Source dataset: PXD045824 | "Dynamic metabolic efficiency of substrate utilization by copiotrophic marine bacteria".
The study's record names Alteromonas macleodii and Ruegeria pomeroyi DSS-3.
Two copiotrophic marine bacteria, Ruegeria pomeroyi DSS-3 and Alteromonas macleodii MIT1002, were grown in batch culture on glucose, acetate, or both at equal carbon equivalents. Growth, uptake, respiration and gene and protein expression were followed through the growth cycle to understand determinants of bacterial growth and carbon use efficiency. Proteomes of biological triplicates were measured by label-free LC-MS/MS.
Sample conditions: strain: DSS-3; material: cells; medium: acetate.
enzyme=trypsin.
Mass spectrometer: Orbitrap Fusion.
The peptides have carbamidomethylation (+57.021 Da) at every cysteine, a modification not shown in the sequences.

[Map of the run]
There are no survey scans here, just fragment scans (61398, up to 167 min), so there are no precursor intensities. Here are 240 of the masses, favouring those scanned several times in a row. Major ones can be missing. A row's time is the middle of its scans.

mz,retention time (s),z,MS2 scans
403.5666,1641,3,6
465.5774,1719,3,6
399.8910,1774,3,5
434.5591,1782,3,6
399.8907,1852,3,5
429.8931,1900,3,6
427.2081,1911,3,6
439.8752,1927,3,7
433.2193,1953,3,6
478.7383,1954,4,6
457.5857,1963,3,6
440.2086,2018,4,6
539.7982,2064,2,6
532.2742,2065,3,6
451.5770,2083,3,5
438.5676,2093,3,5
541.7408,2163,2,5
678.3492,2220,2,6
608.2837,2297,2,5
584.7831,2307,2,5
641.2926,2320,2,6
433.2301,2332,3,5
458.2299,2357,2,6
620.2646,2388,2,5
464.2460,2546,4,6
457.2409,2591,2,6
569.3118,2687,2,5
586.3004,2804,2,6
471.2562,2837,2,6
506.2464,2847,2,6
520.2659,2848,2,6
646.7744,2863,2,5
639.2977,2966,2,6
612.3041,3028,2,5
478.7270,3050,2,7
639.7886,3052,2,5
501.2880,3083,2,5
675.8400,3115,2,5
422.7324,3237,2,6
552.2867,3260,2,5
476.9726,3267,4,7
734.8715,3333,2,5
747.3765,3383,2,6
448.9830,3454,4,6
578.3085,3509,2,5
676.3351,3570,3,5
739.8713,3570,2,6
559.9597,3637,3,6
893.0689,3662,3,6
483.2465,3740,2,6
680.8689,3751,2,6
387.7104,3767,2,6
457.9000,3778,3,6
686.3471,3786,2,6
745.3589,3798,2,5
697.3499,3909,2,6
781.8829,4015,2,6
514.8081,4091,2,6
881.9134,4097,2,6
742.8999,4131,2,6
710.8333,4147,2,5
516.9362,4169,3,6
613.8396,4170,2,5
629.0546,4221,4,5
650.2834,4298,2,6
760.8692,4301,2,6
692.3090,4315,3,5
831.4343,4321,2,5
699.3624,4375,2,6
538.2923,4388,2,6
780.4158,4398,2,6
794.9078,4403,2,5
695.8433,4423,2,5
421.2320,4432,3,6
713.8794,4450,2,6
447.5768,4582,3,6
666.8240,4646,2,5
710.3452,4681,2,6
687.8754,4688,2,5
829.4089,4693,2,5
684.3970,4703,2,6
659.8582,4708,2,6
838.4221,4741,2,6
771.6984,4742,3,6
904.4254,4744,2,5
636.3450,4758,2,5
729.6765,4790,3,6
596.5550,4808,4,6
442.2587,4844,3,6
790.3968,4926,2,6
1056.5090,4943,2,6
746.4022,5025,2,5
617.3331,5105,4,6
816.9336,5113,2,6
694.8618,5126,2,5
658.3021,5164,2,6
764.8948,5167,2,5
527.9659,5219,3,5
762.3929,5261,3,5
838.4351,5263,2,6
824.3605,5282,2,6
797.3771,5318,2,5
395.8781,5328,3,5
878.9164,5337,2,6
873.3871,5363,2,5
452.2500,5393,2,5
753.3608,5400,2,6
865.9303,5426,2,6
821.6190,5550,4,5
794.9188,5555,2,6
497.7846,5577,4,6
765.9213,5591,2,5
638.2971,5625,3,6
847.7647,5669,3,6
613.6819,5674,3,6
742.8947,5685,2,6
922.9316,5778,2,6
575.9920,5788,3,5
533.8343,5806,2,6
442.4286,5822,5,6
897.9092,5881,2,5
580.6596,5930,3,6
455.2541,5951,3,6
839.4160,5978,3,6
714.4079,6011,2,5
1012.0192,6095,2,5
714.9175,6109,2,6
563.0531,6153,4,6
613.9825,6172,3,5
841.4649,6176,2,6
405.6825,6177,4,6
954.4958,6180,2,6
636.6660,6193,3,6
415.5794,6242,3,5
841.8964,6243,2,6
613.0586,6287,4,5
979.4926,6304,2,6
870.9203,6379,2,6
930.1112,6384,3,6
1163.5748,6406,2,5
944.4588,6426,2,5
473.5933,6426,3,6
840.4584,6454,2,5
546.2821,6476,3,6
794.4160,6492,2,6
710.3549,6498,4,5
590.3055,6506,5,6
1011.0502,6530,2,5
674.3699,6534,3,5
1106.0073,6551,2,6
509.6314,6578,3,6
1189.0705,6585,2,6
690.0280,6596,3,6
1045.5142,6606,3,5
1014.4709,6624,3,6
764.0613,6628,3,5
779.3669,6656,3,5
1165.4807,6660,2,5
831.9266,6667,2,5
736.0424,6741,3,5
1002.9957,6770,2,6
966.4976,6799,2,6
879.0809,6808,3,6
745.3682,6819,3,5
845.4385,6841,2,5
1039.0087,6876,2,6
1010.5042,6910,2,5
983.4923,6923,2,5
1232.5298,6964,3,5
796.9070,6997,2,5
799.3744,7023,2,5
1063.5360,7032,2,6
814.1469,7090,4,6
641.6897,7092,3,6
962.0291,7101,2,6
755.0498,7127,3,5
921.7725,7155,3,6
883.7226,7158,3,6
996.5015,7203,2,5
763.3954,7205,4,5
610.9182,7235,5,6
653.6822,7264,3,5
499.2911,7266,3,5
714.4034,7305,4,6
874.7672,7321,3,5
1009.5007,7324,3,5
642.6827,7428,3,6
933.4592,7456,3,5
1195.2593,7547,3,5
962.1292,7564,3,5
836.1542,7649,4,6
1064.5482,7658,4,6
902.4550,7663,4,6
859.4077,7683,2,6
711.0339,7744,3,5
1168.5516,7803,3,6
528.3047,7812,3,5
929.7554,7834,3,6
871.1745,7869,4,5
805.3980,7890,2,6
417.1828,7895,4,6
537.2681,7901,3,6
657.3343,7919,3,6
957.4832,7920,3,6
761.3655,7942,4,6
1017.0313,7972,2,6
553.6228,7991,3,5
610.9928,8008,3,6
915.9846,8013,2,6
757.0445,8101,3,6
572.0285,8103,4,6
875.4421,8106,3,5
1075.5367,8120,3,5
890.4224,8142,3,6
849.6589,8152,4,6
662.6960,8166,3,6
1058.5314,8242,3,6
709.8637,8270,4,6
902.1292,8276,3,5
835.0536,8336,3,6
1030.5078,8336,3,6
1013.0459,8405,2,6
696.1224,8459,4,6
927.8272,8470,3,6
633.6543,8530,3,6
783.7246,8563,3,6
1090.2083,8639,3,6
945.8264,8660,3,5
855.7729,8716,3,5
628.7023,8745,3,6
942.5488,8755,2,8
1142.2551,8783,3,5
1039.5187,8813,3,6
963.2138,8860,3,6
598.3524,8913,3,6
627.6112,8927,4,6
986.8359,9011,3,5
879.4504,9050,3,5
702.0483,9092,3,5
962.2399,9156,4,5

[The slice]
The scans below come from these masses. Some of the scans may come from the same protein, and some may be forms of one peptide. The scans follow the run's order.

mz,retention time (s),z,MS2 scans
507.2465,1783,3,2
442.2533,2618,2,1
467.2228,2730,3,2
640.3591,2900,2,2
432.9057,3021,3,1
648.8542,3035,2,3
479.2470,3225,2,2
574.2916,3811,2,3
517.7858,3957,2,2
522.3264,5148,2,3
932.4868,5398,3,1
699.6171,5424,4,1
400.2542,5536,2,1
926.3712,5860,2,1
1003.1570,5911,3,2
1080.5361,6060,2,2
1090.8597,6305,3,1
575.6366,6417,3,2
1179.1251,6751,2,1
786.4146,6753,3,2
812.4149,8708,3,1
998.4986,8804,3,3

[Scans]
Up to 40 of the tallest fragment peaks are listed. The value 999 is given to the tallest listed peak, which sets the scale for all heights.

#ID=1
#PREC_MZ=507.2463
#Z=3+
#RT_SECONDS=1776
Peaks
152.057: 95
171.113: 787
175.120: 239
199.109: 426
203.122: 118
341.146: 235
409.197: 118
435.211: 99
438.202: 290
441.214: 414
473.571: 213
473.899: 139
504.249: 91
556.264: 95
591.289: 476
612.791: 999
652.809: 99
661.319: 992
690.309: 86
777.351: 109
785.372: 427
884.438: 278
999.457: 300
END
Match: TPPPQDVGHSNTNR
Estimated confidence: 99%
From: Transcriptional regulator, DeoR family (SPO0707, Q5LVJ4)
Matched peaks: 612.791 y11 2+, 661.319 y12 2+, 171.113 a2, 591.289 y5, 785.372 y7, 199.109 b2, 441.214 y12 3+, 999.457 y9, 438.202 int. PPQD, 884.438 y8, 175.120 y1, 341.146 int. PQD, 652.809 y12-NH3 2+, 504.249 y4

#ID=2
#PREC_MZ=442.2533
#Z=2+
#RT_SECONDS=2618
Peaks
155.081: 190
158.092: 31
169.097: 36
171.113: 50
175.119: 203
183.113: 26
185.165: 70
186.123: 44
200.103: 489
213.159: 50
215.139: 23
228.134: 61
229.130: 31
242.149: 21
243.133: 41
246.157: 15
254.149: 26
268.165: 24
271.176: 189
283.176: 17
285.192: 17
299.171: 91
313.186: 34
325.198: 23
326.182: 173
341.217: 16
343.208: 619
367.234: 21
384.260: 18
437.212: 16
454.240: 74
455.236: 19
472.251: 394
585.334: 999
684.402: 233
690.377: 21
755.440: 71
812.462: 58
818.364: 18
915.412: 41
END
Match: AGAVLEPAR
Estimated confidence: 99%
From: Bifunctional protein GlmU (glmU, Q5LPQ1)
Matched peaks: 585.334 y5, 343.208 y3, 200.103 b3, 472.251 y4, 684.402 y6, 175.119 y1, 271.176 a4, 326.182 y3-NH3, 299.171 b4, 454.240 y4-H2O, 755.440 y7, 185.165 int. VL-CO, 228.134 int. GAV, 812.462 y8, 213.159 int. VL, 171.113 int. AV, 243.133 int. LE, 169.097 int. PA, 229.130 y2-NH3, 158.092 y1-NH3, 215.139 int. LE-CO, 325.198 y3-H2O, 341.217 int. GAVL, 246.157 y2

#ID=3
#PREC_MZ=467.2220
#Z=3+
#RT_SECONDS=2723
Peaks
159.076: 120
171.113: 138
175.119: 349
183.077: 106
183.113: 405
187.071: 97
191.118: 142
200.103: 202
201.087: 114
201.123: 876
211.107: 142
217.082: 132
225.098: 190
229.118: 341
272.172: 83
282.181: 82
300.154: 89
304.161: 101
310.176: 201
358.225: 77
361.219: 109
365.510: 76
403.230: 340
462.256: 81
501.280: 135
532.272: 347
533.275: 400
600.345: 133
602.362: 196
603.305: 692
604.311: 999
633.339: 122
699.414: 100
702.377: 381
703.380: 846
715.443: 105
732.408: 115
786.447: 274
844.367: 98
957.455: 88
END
Match: AFSHLEGCHVSR
Estimated confidence: 90%
From: Bifunctional protein GlmU (glmU, Q5LPQ1)
Matched peaks: 175.119 y1, 191.118 a2, 361.219 y3, 844.367 y7, 957.455 y8, 365.510 y9 3+
Another precursor seems to contribute: EVVAEVER (2+, m/z 465.75): 229.118 b2, 304.161 y2, 403.230 y3, 532.272 y4, 603.305 y5, 702.377 y6

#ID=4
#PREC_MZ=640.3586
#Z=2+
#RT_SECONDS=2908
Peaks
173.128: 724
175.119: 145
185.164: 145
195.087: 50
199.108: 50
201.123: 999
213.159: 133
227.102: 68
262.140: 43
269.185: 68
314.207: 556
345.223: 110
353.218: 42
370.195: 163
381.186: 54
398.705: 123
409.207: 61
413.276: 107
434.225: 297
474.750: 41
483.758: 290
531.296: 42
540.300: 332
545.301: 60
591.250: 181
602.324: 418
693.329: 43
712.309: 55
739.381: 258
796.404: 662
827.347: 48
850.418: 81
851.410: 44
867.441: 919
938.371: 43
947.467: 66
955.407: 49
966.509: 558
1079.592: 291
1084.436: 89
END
Match: TVIVAGHGAEAVR
Estimated confidence: 99%
From: Bifunctional protein GlmU (glmU, Q5LPQ1)
Matched peaks: 201.123 b2, 867.441 y9, 173.128 a2, 796.404 y8, 966.509 y10, 314.207 b3, 602.324 y6, 540.300 y11 2+, 434.225 y9 2+, 1079.592 y11, 483.758 y10 2+, 739.381 y7, 370.195 y7 2+, 185.164 int. VI-CO, 175.119 y1, 213.159 int. VI, 398.705 y8 2+, 345.223 y3, 413.276 b4, 850.418 y9-NH3, 545.301 y5, 195.087 int. GH, 531.296 y11-H2O 2+, 474.750 y10-H2O 2+

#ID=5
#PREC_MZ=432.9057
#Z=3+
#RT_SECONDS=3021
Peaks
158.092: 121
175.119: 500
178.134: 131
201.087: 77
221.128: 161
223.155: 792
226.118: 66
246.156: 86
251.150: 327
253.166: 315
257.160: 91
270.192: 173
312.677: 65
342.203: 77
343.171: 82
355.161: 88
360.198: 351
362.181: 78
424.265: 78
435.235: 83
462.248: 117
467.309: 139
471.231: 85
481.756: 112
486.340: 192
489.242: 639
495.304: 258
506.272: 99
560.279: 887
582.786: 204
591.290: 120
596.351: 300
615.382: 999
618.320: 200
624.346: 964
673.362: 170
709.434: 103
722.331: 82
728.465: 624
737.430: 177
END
Match: LRPGAELAENAR
Estimated confidence: 99%
From: Bifunctional protein GlmU (glmU, Q5LPQ1)
Matched peaks: 624.346 b6, 560.279 y5, 489.242 y4, 175.119 y1, 360.198 y3, 253.166 b2-NH3, 596.351 a6, 495.304 b5, 737.430 b7, 270.192 b2, 673.362 y6, 467.309 a5, 158.092 y1-NH3, 709.434 a7, 355.161 int. PGAE, 246.156 y2, 471.231 y4-H2O, 343.171 y3-NH3, 424.265 b4, 201.087 int. AE, 226.118 int. PGA, 312.677 b6 2+

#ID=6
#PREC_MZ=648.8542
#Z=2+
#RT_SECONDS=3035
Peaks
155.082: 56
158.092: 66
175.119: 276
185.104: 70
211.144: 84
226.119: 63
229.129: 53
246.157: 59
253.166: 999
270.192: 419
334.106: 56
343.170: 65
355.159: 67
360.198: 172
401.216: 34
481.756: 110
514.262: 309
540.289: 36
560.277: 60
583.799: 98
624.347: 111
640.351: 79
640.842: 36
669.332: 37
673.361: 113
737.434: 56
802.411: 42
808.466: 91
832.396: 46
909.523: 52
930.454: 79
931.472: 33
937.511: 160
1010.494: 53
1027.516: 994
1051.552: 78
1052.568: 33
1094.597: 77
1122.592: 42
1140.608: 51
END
Same neutral mass as scan 5, at another charge and at about the same time. The peaks in common include that scan's b2, b6, b7, y1, y2, y3, y5 and y6.
Match: LRPGAELAENAR
Estimated confidence: 99%
From: Bifunctional protein GlmU (glmU, Q5LPQ1)
Matched peaks: 253.166 b2-NH3, 1027.516 y10, 270.192 b2, 514.262 y10 2+, 175.119 y1, 360.198 y3, 937.511 b9, 673.361 y6, 624.347 b6, 583.799 y11-NH3 2+, 808.466 b8, 930.454 y9, 1051.552 b10, 1094.597 a11, 355.159 int. PGAE, 158.092 y1-NH3, 343.170 y3-NH3, 226.119 int. PGA, 560.277 y5, 246.157 y2, 737.434 b7, 155.082 int. PG, 1010.494 y10-NH3, 229.129 y2-NH3, 802.411 y7, 1122.592 b11

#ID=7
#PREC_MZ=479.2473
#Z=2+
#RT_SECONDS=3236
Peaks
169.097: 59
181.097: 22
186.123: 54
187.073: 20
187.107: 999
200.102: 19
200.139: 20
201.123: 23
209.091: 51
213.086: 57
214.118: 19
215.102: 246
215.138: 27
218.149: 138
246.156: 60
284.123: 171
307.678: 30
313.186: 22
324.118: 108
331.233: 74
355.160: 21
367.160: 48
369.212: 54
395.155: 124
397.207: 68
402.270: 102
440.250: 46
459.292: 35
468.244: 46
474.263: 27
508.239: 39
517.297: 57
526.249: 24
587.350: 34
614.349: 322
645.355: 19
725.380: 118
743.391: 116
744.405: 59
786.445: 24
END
Match: DVEPDALAK
Estimated confidence: 99%
From: Bifunctional protein GlmU (glmU, Q5LPQ1)
Matched peaks: 187.107 a2, 614.349 y6, 215.102 b2, 284.123 int. PDA, 218.149 y2, 725.380 y7-H2O, 743.391 y7, 402.270 y4, 331.233 y3, 397.207 int. PDAL, 517.297 y5, 213.086 int. PD, 468.244 int. PDALA, 307.678 y6 2+, 201.123 y2-NH3, 200.139 y2-H2O

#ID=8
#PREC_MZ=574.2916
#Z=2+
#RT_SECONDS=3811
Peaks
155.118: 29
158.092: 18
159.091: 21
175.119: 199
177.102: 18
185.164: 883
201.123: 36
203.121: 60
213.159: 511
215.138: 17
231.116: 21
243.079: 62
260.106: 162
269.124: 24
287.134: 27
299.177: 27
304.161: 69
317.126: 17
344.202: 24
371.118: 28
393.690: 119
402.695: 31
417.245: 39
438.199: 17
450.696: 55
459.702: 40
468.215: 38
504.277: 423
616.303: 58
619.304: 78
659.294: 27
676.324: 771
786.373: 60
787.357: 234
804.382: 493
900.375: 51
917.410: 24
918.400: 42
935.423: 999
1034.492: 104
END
Match: LVMQGDSLER
Estimated confidence: 99%
From: Bifunctional protein GlmU (glmU, Q5LPQ1)
Matched peaks: 935.423 y8, 185.164 a2, 676.324 y6, 213.159 b2, 804.382 y7, 504.277 y4, 787.357 y7-NH3, 175.119 y1, 260.106 int. MQ, 393.690 y7-H2O 2+, 1034.492 y9, 619.304 y5, 304.161 y2, 786.373 y7-H2O, 203.121 int. VM-CO, 918.400 y8-NH3, 459.702 y8-NH3 2+, 417.245 y3, 468.215 y8 2+, 201.123 int. SL, 402.695 y7 2+, 287.134 y2-NH3, 659.294 y6-NH3, 344.202 b3, 917.410 y8-H2O, 231.116 int. VM, 158.092 y1-NH3, 317.126 int. MQG

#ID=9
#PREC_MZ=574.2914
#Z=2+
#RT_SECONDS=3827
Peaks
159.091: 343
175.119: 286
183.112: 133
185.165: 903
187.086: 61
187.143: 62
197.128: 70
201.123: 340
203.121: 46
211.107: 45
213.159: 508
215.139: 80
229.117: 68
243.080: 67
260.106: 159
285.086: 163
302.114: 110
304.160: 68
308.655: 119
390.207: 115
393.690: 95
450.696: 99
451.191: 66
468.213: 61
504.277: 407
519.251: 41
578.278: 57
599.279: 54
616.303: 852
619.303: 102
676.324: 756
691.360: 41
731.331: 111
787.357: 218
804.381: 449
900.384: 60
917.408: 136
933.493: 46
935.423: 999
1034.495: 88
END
The same precursor as scan 8 and at about the same time. The peaks in common include scan 8's y2, y4, y5, y6, y7, y8, y8 2+ and y9.
Match: LVMQGDSLER
Estimated confidence: 99%
From: Bifunctional protein GlmU (glmU, Q5LPQ1)
Matched peaks: 935.423 y8, 185.165 a2, 676.324 y6, 213.159 b2, 804.381 y7, 504.277 y4, 201.123 int. SL, 175.119 y1, 787.357 y7-NH3, 260.106 int. MQ, 917.408 y8-H2O, 183.112 int. SL-H2O, 731.331 b7, 619.303 y5, 393.690 y7-H2O 2+, 1034.495 y9, 304.160 y2, 468.213 y8 2+

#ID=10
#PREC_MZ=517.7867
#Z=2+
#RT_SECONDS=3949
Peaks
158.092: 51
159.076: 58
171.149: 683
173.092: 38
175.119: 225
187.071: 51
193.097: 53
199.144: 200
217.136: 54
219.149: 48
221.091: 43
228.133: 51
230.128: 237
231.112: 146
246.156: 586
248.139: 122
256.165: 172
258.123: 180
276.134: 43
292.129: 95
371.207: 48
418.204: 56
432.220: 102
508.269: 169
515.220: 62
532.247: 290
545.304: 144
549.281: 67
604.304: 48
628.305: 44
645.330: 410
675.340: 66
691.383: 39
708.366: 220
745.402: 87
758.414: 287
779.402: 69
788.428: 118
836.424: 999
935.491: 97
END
Match: VFLAGGEVSR
Estimated confidence: 90%
From: Transcriptional regulator, DeoR family (SPO0707, Q5LVJ4)
Matched peaks: 175.119 y1, 545.304 b6, 788.428 y8, 935.491 y9, 675.340 y7, 158.092 y1-NH3, 219.149 a2, 604.304 y6
Another precursor seems to contribute: VVGAYLADAR (2+, m/z 517.79): 199.144 b2, 246.156 y2, 256.165 b3, 432.220 y4, 708.366 y6, 779.402 y7, 836.424 y8

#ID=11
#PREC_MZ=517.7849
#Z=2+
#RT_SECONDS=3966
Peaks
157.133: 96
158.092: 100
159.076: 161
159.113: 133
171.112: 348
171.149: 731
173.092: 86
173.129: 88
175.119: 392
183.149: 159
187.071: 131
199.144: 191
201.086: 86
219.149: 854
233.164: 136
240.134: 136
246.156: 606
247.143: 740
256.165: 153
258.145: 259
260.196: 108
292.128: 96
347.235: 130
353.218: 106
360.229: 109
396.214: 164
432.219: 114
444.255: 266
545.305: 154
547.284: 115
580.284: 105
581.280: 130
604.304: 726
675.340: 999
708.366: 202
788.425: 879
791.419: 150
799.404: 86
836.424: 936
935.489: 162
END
Same precursor as scan 10 and at about the same time. Recurring here: scan 10's b6, y1, y6, y7, y8 and y9.
Match: VFLAGGEVSR
Estimated confidence: 99%
From: Transcriptional regulator, DeoR family (SPO0707, Q5LVJ4)
Matched peaks: 675.340 y7, 788.425 y8, 219.149 a2, 247.143 b2, 604.304 y6, 175.119 y1, 935.489 y9, 159.076 int. GE-CO, 545.305 b6, 187.071 int. GE, 547.284 y5, 360.229 b3, 158.092 y1-NH3

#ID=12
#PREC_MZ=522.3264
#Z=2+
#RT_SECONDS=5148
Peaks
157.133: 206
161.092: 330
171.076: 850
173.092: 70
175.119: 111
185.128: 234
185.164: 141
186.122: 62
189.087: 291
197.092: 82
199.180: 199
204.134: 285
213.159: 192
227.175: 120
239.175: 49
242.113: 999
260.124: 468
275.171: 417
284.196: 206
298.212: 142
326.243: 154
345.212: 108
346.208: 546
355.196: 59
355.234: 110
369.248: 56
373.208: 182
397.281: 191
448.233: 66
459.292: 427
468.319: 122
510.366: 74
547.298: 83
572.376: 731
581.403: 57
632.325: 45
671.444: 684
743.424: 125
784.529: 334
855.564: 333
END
Match: STALVILAAGK
Estimated confidence: 99%
From: Bifunctional protein GlmU (glmU, Q5LPQ1)
Matched peaks: 242.113 b3-H2O, 171.076 b2-H2O, 572.376 y6, 671.444 y7, 346.208 y4, 260.124 b3, 459.292 y5, 275.171 y3, 784.529 y8, 855.564 y9, 161.092 a2, 189.087 b2, 204.134 y2, 185.128 int. AL, 284.196 int. ALV, 157.133 int. AL-CO, 199.180 int. IL-CO, 213.159 int. LV, 397.281 int. ALVI, 373.208 b4, 326.243 int. LVI, 298.212 int. ILA, 185.164 int. LV-CO, 227.175 int. IL, 345.212 a4, 173.092 int. TA, 186.122 y2-H2O, 355.196 b4-H2O, 369.248 int. ILAA

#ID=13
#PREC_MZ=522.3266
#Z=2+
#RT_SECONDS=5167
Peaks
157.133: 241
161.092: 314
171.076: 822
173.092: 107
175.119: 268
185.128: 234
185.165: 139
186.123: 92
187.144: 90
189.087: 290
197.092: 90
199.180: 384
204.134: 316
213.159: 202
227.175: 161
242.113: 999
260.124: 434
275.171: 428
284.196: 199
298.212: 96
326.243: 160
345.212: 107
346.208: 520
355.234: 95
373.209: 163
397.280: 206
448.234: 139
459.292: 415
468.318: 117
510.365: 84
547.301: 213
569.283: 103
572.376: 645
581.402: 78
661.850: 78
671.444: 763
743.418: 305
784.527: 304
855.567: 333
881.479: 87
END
Same precursor as scan 12 and at about the same time. The peaks in common include scan 12's y2, y3, y4, y5, y6, y7, y8 and y9.
Match: STALVILAAGK
Estimated confidence: 99%
From: Bifunctional protein GlmU (glmU, Q5LPQ1)
Matched peaks: 242.113 b3-H2O, 171.076 b2-H2O, 671.444 y7, 572.376 y6, 346.208 y4, 260.124 b3, 275.171 y3, 459.292 y5, 199.180 int. IL-CO, 855.567 y9, 204.134 y2, 161.092 a2, 784.527 y8, 189.087 b2, 157.133 int. AL-CO, 185.128 int. AL, 397.280 int. ALVI, 213.159 int. LV, 284.196 int. ALV, 373.209 b4, 227.175 int. IL, 326.243 int. LVI, 185.165 int. LV-CO, 345.212 a4, 173.092 int. TA, 298.212 int. ILA, 186.123 y2-H2O

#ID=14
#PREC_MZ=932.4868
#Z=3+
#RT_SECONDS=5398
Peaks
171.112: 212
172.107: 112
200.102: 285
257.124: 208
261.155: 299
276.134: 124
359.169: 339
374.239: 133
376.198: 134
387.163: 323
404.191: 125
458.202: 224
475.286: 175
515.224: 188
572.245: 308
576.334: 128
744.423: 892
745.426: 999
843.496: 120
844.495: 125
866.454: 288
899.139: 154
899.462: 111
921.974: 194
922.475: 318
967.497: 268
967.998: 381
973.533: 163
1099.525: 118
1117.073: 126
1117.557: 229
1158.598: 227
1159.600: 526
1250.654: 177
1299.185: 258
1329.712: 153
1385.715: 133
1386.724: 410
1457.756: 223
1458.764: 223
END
Match: TPPPAVVEAPPVPDTDRPQGAAMLAAAR
Estimated confidence: 60%
From: TIGR01620 family protein (SPO3140, Q5LNR3), if the peptide is right
Matched peaks: 967.998 y19 2+ 13C, 866.454 y26 3+, 967.497 y19 2+, 1299.185 y26 2+, 171.112 a2, 1250.654 y25 2+, 1117.073 y22 2+

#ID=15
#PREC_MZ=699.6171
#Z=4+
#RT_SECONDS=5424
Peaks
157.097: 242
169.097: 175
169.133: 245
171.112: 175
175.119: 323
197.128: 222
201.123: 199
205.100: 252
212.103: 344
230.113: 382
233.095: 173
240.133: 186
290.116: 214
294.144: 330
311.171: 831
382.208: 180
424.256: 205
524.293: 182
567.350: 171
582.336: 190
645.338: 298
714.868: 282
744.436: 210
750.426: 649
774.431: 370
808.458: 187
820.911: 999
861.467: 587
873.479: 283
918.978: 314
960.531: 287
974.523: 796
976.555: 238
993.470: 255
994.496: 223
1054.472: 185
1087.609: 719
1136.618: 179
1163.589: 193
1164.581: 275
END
Match: TPPPAVVEAPPVPDTDRPQGAAMLAAAR
Estimated confidence: 60%
From: TIGR01620 family protein (SPO3140, Q5LNR3), if the peptide is right
Matched peaks: 820.911 y16 2+, 774.431 y8, 175.119 y1, 918.978 b18 2+, 645.338 y19 3+, 714.868 y14 2+, 994.496 y20-NH3 2+, 171.112 a2
Another precursor seems to contribute: NPVLTENLTGLAR (2+, m/z 699.39): 212.103 b2, 311.171 b3, 424.256 b4, 744.436 y7, 873.479 y8, 974.523 y9, 1087.609 y10

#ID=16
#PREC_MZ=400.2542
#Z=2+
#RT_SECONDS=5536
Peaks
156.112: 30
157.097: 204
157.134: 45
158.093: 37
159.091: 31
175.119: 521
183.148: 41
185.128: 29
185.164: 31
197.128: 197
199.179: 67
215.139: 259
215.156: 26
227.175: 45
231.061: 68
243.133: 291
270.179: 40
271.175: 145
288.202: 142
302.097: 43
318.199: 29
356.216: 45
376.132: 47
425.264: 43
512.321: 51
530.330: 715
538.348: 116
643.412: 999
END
Match: GVLELIR
Estimated confidence: 98%
From: Transcriptional regulator, DeoR family (SPO0707, Q5LVJ4)
Matched peaks: 643.412 y5, 530.330 y4, 175.119 y1, 243.133 int. LE, 215.139 int. LE-CO, 157.097 b2, 271.175 y2-NH3, 288.202 y2, 199.179 int. LI-CO, 512.321 y4-H2O, 227.175 int. LI, 356.216 int. LEL, 270.179 b3, 158.093 y1-NH3

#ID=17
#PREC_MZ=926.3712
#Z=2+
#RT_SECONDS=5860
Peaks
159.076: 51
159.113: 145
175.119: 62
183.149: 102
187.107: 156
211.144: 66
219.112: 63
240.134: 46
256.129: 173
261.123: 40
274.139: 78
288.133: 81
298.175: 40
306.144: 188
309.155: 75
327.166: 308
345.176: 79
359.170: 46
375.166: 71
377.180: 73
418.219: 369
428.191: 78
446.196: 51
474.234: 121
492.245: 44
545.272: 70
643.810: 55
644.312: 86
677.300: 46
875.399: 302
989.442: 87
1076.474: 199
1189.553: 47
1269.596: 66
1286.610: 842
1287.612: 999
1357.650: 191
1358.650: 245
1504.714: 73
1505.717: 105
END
Match: unassigned
Part of the spectrum fits: SVSAFAPISNPTGSDWGR (2+, m/z 924.94): 175.119 y1, 187.107 b2, 274.139 b3, 345.176 b4, 418.219 y3, 492.245 b5, 677.300 y6, 875.399 y8, 989.442 y9, 1076.474 y10, 1189.553 y11, 1286.610 y12, 1357.650 y13, 1504.714 y14

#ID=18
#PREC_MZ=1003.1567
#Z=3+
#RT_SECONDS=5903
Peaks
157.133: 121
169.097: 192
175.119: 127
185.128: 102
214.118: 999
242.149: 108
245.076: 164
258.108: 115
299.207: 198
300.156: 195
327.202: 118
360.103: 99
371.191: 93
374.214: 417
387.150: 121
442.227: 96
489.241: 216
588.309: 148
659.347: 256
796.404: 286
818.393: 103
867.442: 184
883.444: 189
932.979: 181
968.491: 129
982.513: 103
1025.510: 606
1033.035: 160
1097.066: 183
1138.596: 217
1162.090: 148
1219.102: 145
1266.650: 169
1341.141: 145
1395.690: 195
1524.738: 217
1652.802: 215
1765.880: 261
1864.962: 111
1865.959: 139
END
Match: AAALDEDEGATVVLQEEQLGTAHAVDQAR
Estimated confidence: 99%
From: Bifunctional protein GlmU (glmU, Q5LPQ1)
Matched peaks: 214.118 b3, 1025.510 y10, 374.214 y3, 796.404 y7, 1765.880 y16, 659.347 y6, 1524.738 y14, 1138.596 y11, 489.241 y4, 1652.802 y15, 299.207 a4, 1395.690 y13, 300.156 int. ALD, 883.444 y16 2+, 867.442 y8, 1097.066 y21 2+, 932.979 y17 2+, 1266.650 y12, 245.076 int. DE, 1033.035 y19 2+, 588.309 y5, 1341.141 y25 2+, 1219.102 y23 2+, 1865.959 y17 13C, 968.491 y9, 175.119 y1, 157.133 int. AL-CO, 387.150 int. QEE, 327.202 b4, 258.108 int. QE, 1864.962 y17, 242.149 int. LQ, 818.393 y15-NH3 2+, 982.513 y18 2+, 185.128 int. AL, 360.103 int. DED, 442.227 b5, 371.191 int. LQE

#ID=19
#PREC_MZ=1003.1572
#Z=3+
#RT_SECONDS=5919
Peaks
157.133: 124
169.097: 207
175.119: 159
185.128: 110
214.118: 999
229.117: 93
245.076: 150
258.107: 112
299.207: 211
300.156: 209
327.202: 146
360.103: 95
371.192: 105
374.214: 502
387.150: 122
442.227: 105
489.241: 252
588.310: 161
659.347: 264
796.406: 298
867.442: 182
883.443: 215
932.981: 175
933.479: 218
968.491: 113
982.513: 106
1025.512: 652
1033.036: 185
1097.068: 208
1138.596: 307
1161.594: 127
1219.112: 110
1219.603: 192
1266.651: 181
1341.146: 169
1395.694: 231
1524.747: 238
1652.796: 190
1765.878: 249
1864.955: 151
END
The same precursor as scan 18 and at about the same time. The peaks in common include that scan's y16, y16 2+, y17, y17 2+, y18 2+, y19 2+, y21 2+ and y25 2+.
Match: AAALDEDEGATVVLQEEQLGTAHAVDQAR
Estimated confidence: 99%
From: Bifunctional protein GlmU (glmU, Q5LPQ1)
Matched peaks: 214.118 b3, 1025.512 y10, 374.214 y3, 1138.596 y11, 796.406 y7, 659.347 y6, 489.241 y4, 1765.878 y16, 1524.747 y14, 1395.694 y13, 933.479 y17 2+ 13C, 883.443 y16 2+, 299.207 a4, 300.156 int. ALD, 1097.068 y21 2+, 1652.796 y15, 1033.036 y19 2+, 867.442 y8, 1266.651 y12, 932.981 y17 2+, 1341.146 y25 2+, 588.310 y5, 175.119 y1, 1864.955 y17, 245.076 int. DE, 327.202 b4, 1161.594 y22 2+, 157.133 int. AL-CO, 387.150 int. QEE, 968.491 y9, 258.107 int. QE, 185.128 int. AL, 982.513 y18 2+, 371.192 int. LQE, 442.227 b5, 360.103 int. DED, 229.117 int. LD

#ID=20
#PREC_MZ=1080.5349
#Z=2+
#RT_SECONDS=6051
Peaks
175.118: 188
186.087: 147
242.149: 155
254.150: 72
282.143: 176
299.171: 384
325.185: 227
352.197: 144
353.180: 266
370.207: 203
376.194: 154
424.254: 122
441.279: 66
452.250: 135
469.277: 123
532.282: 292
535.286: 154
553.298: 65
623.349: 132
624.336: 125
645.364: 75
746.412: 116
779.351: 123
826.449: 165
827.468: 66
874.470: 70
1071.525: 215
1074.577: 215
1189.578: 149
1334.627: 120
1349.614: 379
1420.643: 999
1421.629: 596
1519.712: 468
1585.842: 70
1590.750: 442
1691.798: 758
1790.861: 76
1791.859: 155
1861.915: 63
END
Match: QGLAVTAVACDEAQTLGVNSR
Estimated confidence: 99%
From: Bifunctional protein GlmU (glmU, Q5LPQ1)
Matched peaks: 1420.643 y13, 1691.798 y16, 1519.712 y14, 1590.750 y15, 299.171 b3, 1349.614 y12, 532.282 y5, 353.180 b4-NH3, 1071.525 parent-H2O 2+, 370.207 b4, 175.118 y1, 282.143 b3-NH3, 242.149 int. GLA, 1791.859 y17 13C, 376.194 y3, 1189.578 y11, 186.087 b2, 352.197 b4-H2O, 452.250 b5-NH3, 623.349 b7-H2O, 624.336 b7-NH3, 469.277 b5, 746.412 y7, 1790.861 y17, 645.364 y6, 874.470 y8, 441.279 a5, 553.298 b6-NH3, 1861.915 y18

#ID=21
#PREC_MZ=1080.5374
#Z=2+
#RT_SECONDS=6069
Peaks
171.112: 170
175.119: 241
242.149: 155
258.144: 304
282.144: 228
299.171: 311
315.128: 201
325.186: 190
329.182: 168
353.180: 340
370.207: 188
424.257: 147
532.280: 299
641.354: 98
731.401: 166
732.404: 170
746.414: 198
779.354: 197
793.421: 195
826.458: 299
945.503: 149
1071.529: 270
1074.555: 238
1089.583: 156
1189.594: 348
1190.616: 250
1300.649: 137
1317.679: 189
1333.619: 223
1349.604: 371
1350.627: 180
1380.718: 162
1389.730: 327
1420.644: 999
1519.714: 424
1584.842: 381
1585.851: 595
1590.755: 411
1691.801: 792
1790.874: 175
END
The same precursor as scan 20 and at about the same time. The peaks in common include that scan's y7, y11, y12, y13, y14, y15, y16 and y17.
Match: QGLAVTAVACDEAQTLGVNSR
Estimated confidence: 99%
From: Bifunctional protein GlmU (glmU, Q5LPQ1)
Matched peaks: 1420.644 y13, 1691.801 y16, 1519.714 y14, 1590.755 y15, 1349.604 y12, 1189.594 y11, 353.180 b4-NH3, 299.171 b3, 532.280 y5, 1071.529 parent-H2O 2+, 175.119 y1, 1074.555 y10, 282.144 b3-NH3, 746.414 y7, 370.207 b4, 1790.874 y17, 171.112 int. GL, 242.149 int. GLA, 945.503 y9, 641.354 b7

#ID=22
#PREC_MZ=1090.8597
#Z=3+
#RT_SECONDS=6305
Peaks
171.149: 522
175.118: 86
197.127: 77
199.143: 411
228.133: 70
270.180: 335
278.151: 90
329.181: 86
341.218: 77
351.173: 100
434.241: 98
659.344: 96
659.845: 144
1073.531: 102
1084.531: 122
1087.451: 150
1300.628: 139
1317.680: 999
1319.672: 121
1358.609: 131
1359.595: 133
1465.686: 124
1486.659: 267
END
Match: VNHLTYIGDASIGAGSNIGAGTITCNYDGVMK selected as M+1
Estimated confidence: 60%
From: Bifunctional protein GlmU (glmU, Q5LPQ1), if the peptide is right
Matched peaks: 1486.659 y14, 1087.451 y9, 1358.609 y12, 1084.531 b10, 351.173 b3, 434.241 y4, 278.151 y2, 329.181 int. ASIG

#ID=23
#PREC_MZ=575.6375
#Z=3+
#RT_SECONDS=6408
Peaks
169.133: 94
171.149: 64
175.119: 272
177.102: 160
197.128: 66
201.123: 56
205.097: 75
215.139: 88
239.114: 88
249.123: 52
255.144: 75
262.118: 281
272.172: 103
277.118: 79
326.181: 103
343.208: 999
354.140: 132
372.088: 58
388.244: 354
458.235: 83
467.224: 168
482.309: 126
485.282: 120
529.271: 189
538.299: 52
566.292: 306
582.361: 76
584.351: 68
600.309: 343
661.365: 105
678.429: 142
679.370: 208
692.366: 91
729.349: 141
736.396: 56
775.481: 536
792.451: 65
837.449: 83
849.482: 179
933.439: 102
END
Match: THDLVILGFEAADPAR
Estimated confidence: 99%
From: Bifunctional protein GlmU (glmU, Q5LPQ1)
Matched peaks: 343.208 y3, 600.309 y6, 566.292 b5, 175.119 y1, 679.370 b6, 529.271 y5, 849.482 b8, 467.224 b4, 177.102 int. GF-CO, 729.349 y7, 354.140 b3, 661.365 b6-H2O, 326.181 y3-NH3, 933.439 y9, 239.114 b2, 458.235 y4, 277.118 int. FE, 205.097 int. GF, 538.299 a5, 249.123 int. FE-CO

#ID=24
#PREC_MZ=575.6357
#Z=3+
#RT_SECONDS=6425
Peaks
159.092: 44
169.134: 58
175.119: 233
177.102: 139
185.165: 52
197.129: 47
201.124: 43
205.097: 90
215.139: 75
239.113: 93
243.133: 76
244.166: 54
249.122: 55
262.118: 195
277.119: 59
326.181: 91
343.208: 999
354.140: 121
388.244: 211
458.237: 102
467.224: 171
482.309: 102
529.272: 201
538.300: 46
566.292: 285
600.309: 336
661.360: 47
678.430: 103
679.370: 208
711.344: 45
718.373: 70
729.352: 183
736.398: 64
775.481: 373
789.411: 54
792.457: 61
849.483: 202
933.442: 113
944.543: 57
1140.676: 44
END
Same precursor as scan 23 and at about the same time. Recurring here: scan 23's b8, y1, y3, y4, y5, y6, y7 and y9.
Match: THDLVILGFEAADPAR
Estimated confidence: 99%
From: Bifunctional protein GlmU (glmU, Q5LPQ1)
Matched peaks: 343.208 y3, 600.309 y6, 566.292 b5, 175.119 y1, 679.370 b6, 849.483 b8, 529.272 y5, 729.352 y7, 467.224 b4, 177.102 int. GF-CO, 354.140 b3, 933.442 y9, 458.237 y4, 239.113 b2, 326.181 y3-NH3, 205.097 int. GF, 792.457 b7, 277.119 int. FE, 249.122 int. FE-CO, 661.360 b6-H2O, 538.300 a5, 711.344 y7-H2O

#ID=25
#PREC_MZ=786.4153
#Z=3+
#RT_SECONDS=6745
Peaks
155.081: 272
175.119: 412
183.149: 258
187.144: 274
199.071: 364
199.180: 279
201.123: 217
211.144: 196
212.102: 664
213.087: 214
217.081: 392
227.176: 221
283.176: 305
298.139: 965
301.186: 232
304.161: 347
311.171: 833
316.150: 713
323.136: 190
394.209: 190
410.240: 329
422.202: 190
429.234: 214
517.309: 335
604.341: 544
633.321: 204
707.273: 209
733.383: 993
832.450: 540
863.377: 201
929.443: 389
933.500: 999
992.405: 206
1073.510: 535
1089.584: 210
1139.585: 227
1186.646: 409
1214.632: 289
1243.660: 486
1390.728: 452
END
Match: DTVIEPNVVFGPGVTVESGATIR
Estimated confidence: 99%
From: Bifunctional protein GlmU (glmU, Q5LPQ1)
Matched peaks: 933.500 y9, 733.383 y7, 298.139 b3-H2O, 311.171 int. PNV, 316.150 b3, 212.102 int. PN, 604.341 y6, 832.450 y8, 1243.660 y13, 1390.728 y14, 175.119 y1, 1186.646 y12, 217.081 b2, 199.071 b2-H2O, 517.309 y5, 410.240 int. PNVV, 155.081 int. GP, 201.123 int. TV, 429.234 b4, 1089.584 y11
Another precursor seems to contribute: GRNPELFDPLFPDTSDIGSPGK (3+, m/z 787.06): 301.186 y3, 929.443 b8, 1073.510 y11, 1139.585 b10

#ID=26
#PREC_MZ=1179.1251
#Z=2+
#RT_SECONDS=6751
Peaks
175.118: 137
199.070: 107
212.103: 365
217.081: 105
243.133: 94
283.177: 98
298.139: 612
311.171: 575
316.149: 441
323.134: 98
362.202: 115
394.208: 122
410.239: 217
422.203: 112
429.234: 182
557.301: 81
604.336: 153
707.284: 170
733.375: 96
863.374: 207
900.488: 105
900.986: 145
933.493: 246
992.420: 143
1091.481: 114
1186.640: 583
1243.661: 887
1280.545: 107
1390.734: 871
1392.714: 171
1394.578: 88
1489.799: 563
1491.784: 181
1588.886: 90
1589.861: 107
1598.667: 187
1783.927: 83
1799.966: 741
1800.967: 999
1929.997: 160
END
Same neutral mass as scan 25, in a different charge state and at about the same time. Recurring here: that scan's b4, y1, y6, y7, y9, y12, y13 and y14.
Match: DTVIEPNVVFGPGVTVESGATIR
Estimated confidence: 99%
From: Bifunctional protein GlmU (glmU, Q5LPQ1)
Matched peaks: 1800.967 y18 13C, 1243.661 y13, 1390.734 y14, 1799.966 y18, 298.139 b3-H2O, 1186.640 y12, 311.171 int. PNV, 1489.799 y15, 316.149 b3, 212.103 int. PN, 933.493 y9, 410.239 int. PNVV, 429.234 b4, 604.336 y6, 900.986 y18 2+ 13C, 175.118 y1, 199.070 b2-H2O, 217.081 b2, 900.488 y18 2+, 733.375 y7, 243.133 int. IE, 1588.886 y16
Another precursor seems to contribute: VNDGPFEGFDGMVEGVDDDSQK (2+, m/z 1179.00): 362.202 y3, 707.284 y6, 863.374 y8, 992.420 y9, 1091.481 y10, 1394.578 y13, 1598.667 y15

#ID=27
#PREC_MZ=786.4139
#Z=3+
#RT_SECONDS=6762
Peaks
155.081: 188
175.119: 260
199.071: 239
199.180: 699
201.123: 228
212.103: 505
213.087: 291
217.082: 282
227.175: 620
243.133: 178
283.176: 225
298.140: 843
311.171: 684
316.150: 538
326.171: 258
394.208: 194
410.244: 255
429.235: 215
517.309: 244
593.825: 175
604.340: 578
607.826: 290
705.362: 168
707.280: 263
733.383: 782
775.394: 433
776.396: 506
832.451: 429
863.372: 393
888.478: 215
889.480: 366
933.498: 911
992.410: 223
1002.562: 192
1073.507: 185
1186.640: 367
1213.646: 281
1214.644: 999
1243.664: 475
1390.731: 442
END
Same precursor as scan 25 and at about the same time. The peaks in common include scan 25's y5, y6, y7, y8, y9, y12, y13 and y14.
Match: DTVIEPNVVFGPGVTVESGATIR
Estimated confidence: 99%
From: Bifunctional protein GlmU (glmU, Q5LPQ1)
Matched peaks: 933.498 y9, 298.140 b3-H2O, 733.383 y7, 311.171 int. PNV, 604.340 y6, 316.150 b3, 212.103 int. PN, 1243.664 y13, 1390.731 y14, 832.451 y8, 1186.640 y12, 217.082 b2, 175.119 y1, 517.309 y5, 199.071 b2-H2O, 201.123 int. TV, 429.235 b4, 155.081 int. GP, 243.133 int. IE, 593.825 y12 2+

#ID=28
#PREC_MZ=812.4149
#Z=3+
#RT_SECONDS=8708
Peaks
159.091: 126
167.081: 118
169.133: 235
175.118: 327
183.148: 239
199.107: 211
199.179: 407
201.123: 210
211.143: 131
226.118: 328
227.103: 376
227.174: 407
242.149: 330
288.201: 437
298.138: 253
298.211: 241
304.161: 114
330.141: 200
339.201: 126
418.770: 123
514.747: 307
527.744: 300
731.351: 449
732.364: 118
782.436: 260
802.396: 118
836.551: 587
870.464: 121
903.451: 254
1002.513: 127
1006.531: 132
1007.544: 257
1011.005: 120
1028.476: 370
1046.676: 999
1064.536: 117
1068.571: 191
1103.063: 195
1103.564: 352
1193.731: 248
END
Match: not identified

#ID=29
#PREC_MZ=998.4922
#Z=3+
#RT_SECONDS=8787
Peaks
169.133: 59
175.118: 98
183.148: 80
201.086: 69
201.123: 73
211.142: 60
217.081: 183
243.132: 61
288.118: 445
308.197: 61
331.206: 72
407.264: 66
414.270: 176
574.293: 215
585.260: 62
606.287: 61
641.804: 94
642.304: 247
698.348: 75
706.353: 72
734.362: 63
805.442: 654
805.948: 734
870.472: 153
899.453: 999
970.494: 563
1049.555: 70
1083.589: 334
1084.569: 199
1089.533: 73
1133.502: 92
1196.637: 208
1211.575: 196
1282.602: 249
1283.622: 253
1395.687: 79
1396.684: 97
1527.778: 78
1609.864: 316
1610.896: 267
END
Match: AGEQFEAHDLLALAEDSLLAPLDAEAQR
Estimated confidence: 90%
From: TIGR01620 family protein (SPO3140, Q5LNR3)
Matched peaks: 899.453 y8, 970.494 y9, 1282.602 b12, 574.293 y5, 1211.575 b11, 175.118 y1, 1396.684 b13 13C, 641.804 b12 2+, 1395.687 b13, 698.348 b13 2+, 606.287 b11 2+

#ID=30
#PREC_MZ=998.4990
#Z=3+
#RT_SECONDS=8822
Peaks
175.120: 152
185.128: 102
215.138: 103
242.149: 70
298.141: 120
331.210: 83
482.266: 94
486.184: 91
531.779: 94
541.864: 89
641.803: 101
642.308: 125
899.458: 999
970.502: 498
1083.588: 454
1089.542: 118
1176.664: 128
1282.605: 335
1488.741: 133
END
Same precursor as scan 29. Recurring here: that scan's b12, b12 2+, y1, y8 and y9.
Match: AGEQFEAHDLLALAEDSLLAPLDAEAQR
Estimated confidence: 60%
From: TIGR01620 family protein (SPO3140, Q5LNR3), if the peptide is right
Matched peaks: 899.458 y8, 970.502 y9, 1083.588 y10, 1282.605 b12, 175.120 y1, 642.308 b12 2+ 13C, 185.128 int. LA, 641.803 b12 2+

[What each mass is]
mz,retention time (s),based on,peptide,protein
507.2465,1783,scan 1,TPPPQDVGHSNTNR,"Transcriptional regulator, DeoR family (Q5LVJ4)"
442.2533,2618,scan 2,AGAVLEPAR,glmU
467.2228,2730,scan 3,AFSHLEGCHVSR,glmU
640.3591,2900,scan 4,TVIVAGHGAEAVR,glmU
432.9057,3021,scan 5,LRPGAELAENAR,glmU
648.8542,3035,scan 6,LRPGAELAENAR,glmU
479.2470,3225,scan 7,DVEPDALAK,glmU
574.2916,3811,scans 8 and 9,LVMQGDSLER,glmU
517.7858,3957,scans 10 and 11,VFLAGGEVSR,"Transcriptional regulator, DeoR family (Q5LVJ4)"
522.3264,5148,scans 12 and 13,STALVILAAGK,glmU
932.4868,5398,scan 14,TPPPAVVEAPPVPDTDRPQGAAMLAAAR (uncertain),"TIGR01620 family protein (Q5LNR3), if the peptide is right"
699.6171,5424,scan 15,TPPPAVVEAPPVPDTDRPQGAAMLAAAR (uncertain),"TIGR01620 family protein (Q5LNR3), if the peptide is right"
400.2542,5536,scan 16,GVLELIR,"Transcriptional regulator, DeoR family (Q5LVJ4)"
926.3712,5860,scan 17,unassigned,-
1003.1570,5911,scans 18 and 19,AAALDEDEGATVVLQEEQLGTAHAVDQAR,glmU
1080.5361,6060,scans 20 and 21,QGLAVTAVACDEAQTLGVNSR,glmU
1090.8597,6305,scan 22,VNHLTYIGDASIGAGSNIGAGTITCNYDGVMK selected as M+1 (uncertain),"glmU, if the peptide is right"
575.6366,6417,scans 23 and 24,THDLVILGFEAADPAR,glmU
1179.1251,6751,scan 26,DTVIEPNVVFGPGVTVESGATIR,glmU
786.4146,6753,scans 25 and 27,DTVIEPNVVFGPGVTVESGATIR,glmU
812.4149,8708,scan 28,unassigned,-
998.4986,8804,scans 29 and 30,AGEQFEAHDLLALAEDSLLAPLDAEAQR,TIGR01620 family protein (Q5LNR3)

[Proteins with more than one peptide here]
- Scans 1, 10, 11 and 16: 3 peptides of Transcriptional regulator, DeoR family (SPO0707, Q5LVJ4). These scans cover residues 90-96, 143-152 and 268-281 of its 291 residues.
- Scans 2, 3, 4, 5, 6, 7, 8, 9, 12, 13, 18, 19, 20, 21, 23, 24, 25, 26 and 27: 11 peptides of Bifunctional protein GlmU (glmU, Q5LPQ1). These scans cover residues 2-12, 39-89, 123-138, 142-151, 208-228, 270-304, 314-325 and 412-420 of its 450 residues. Scan 22 may belong here too.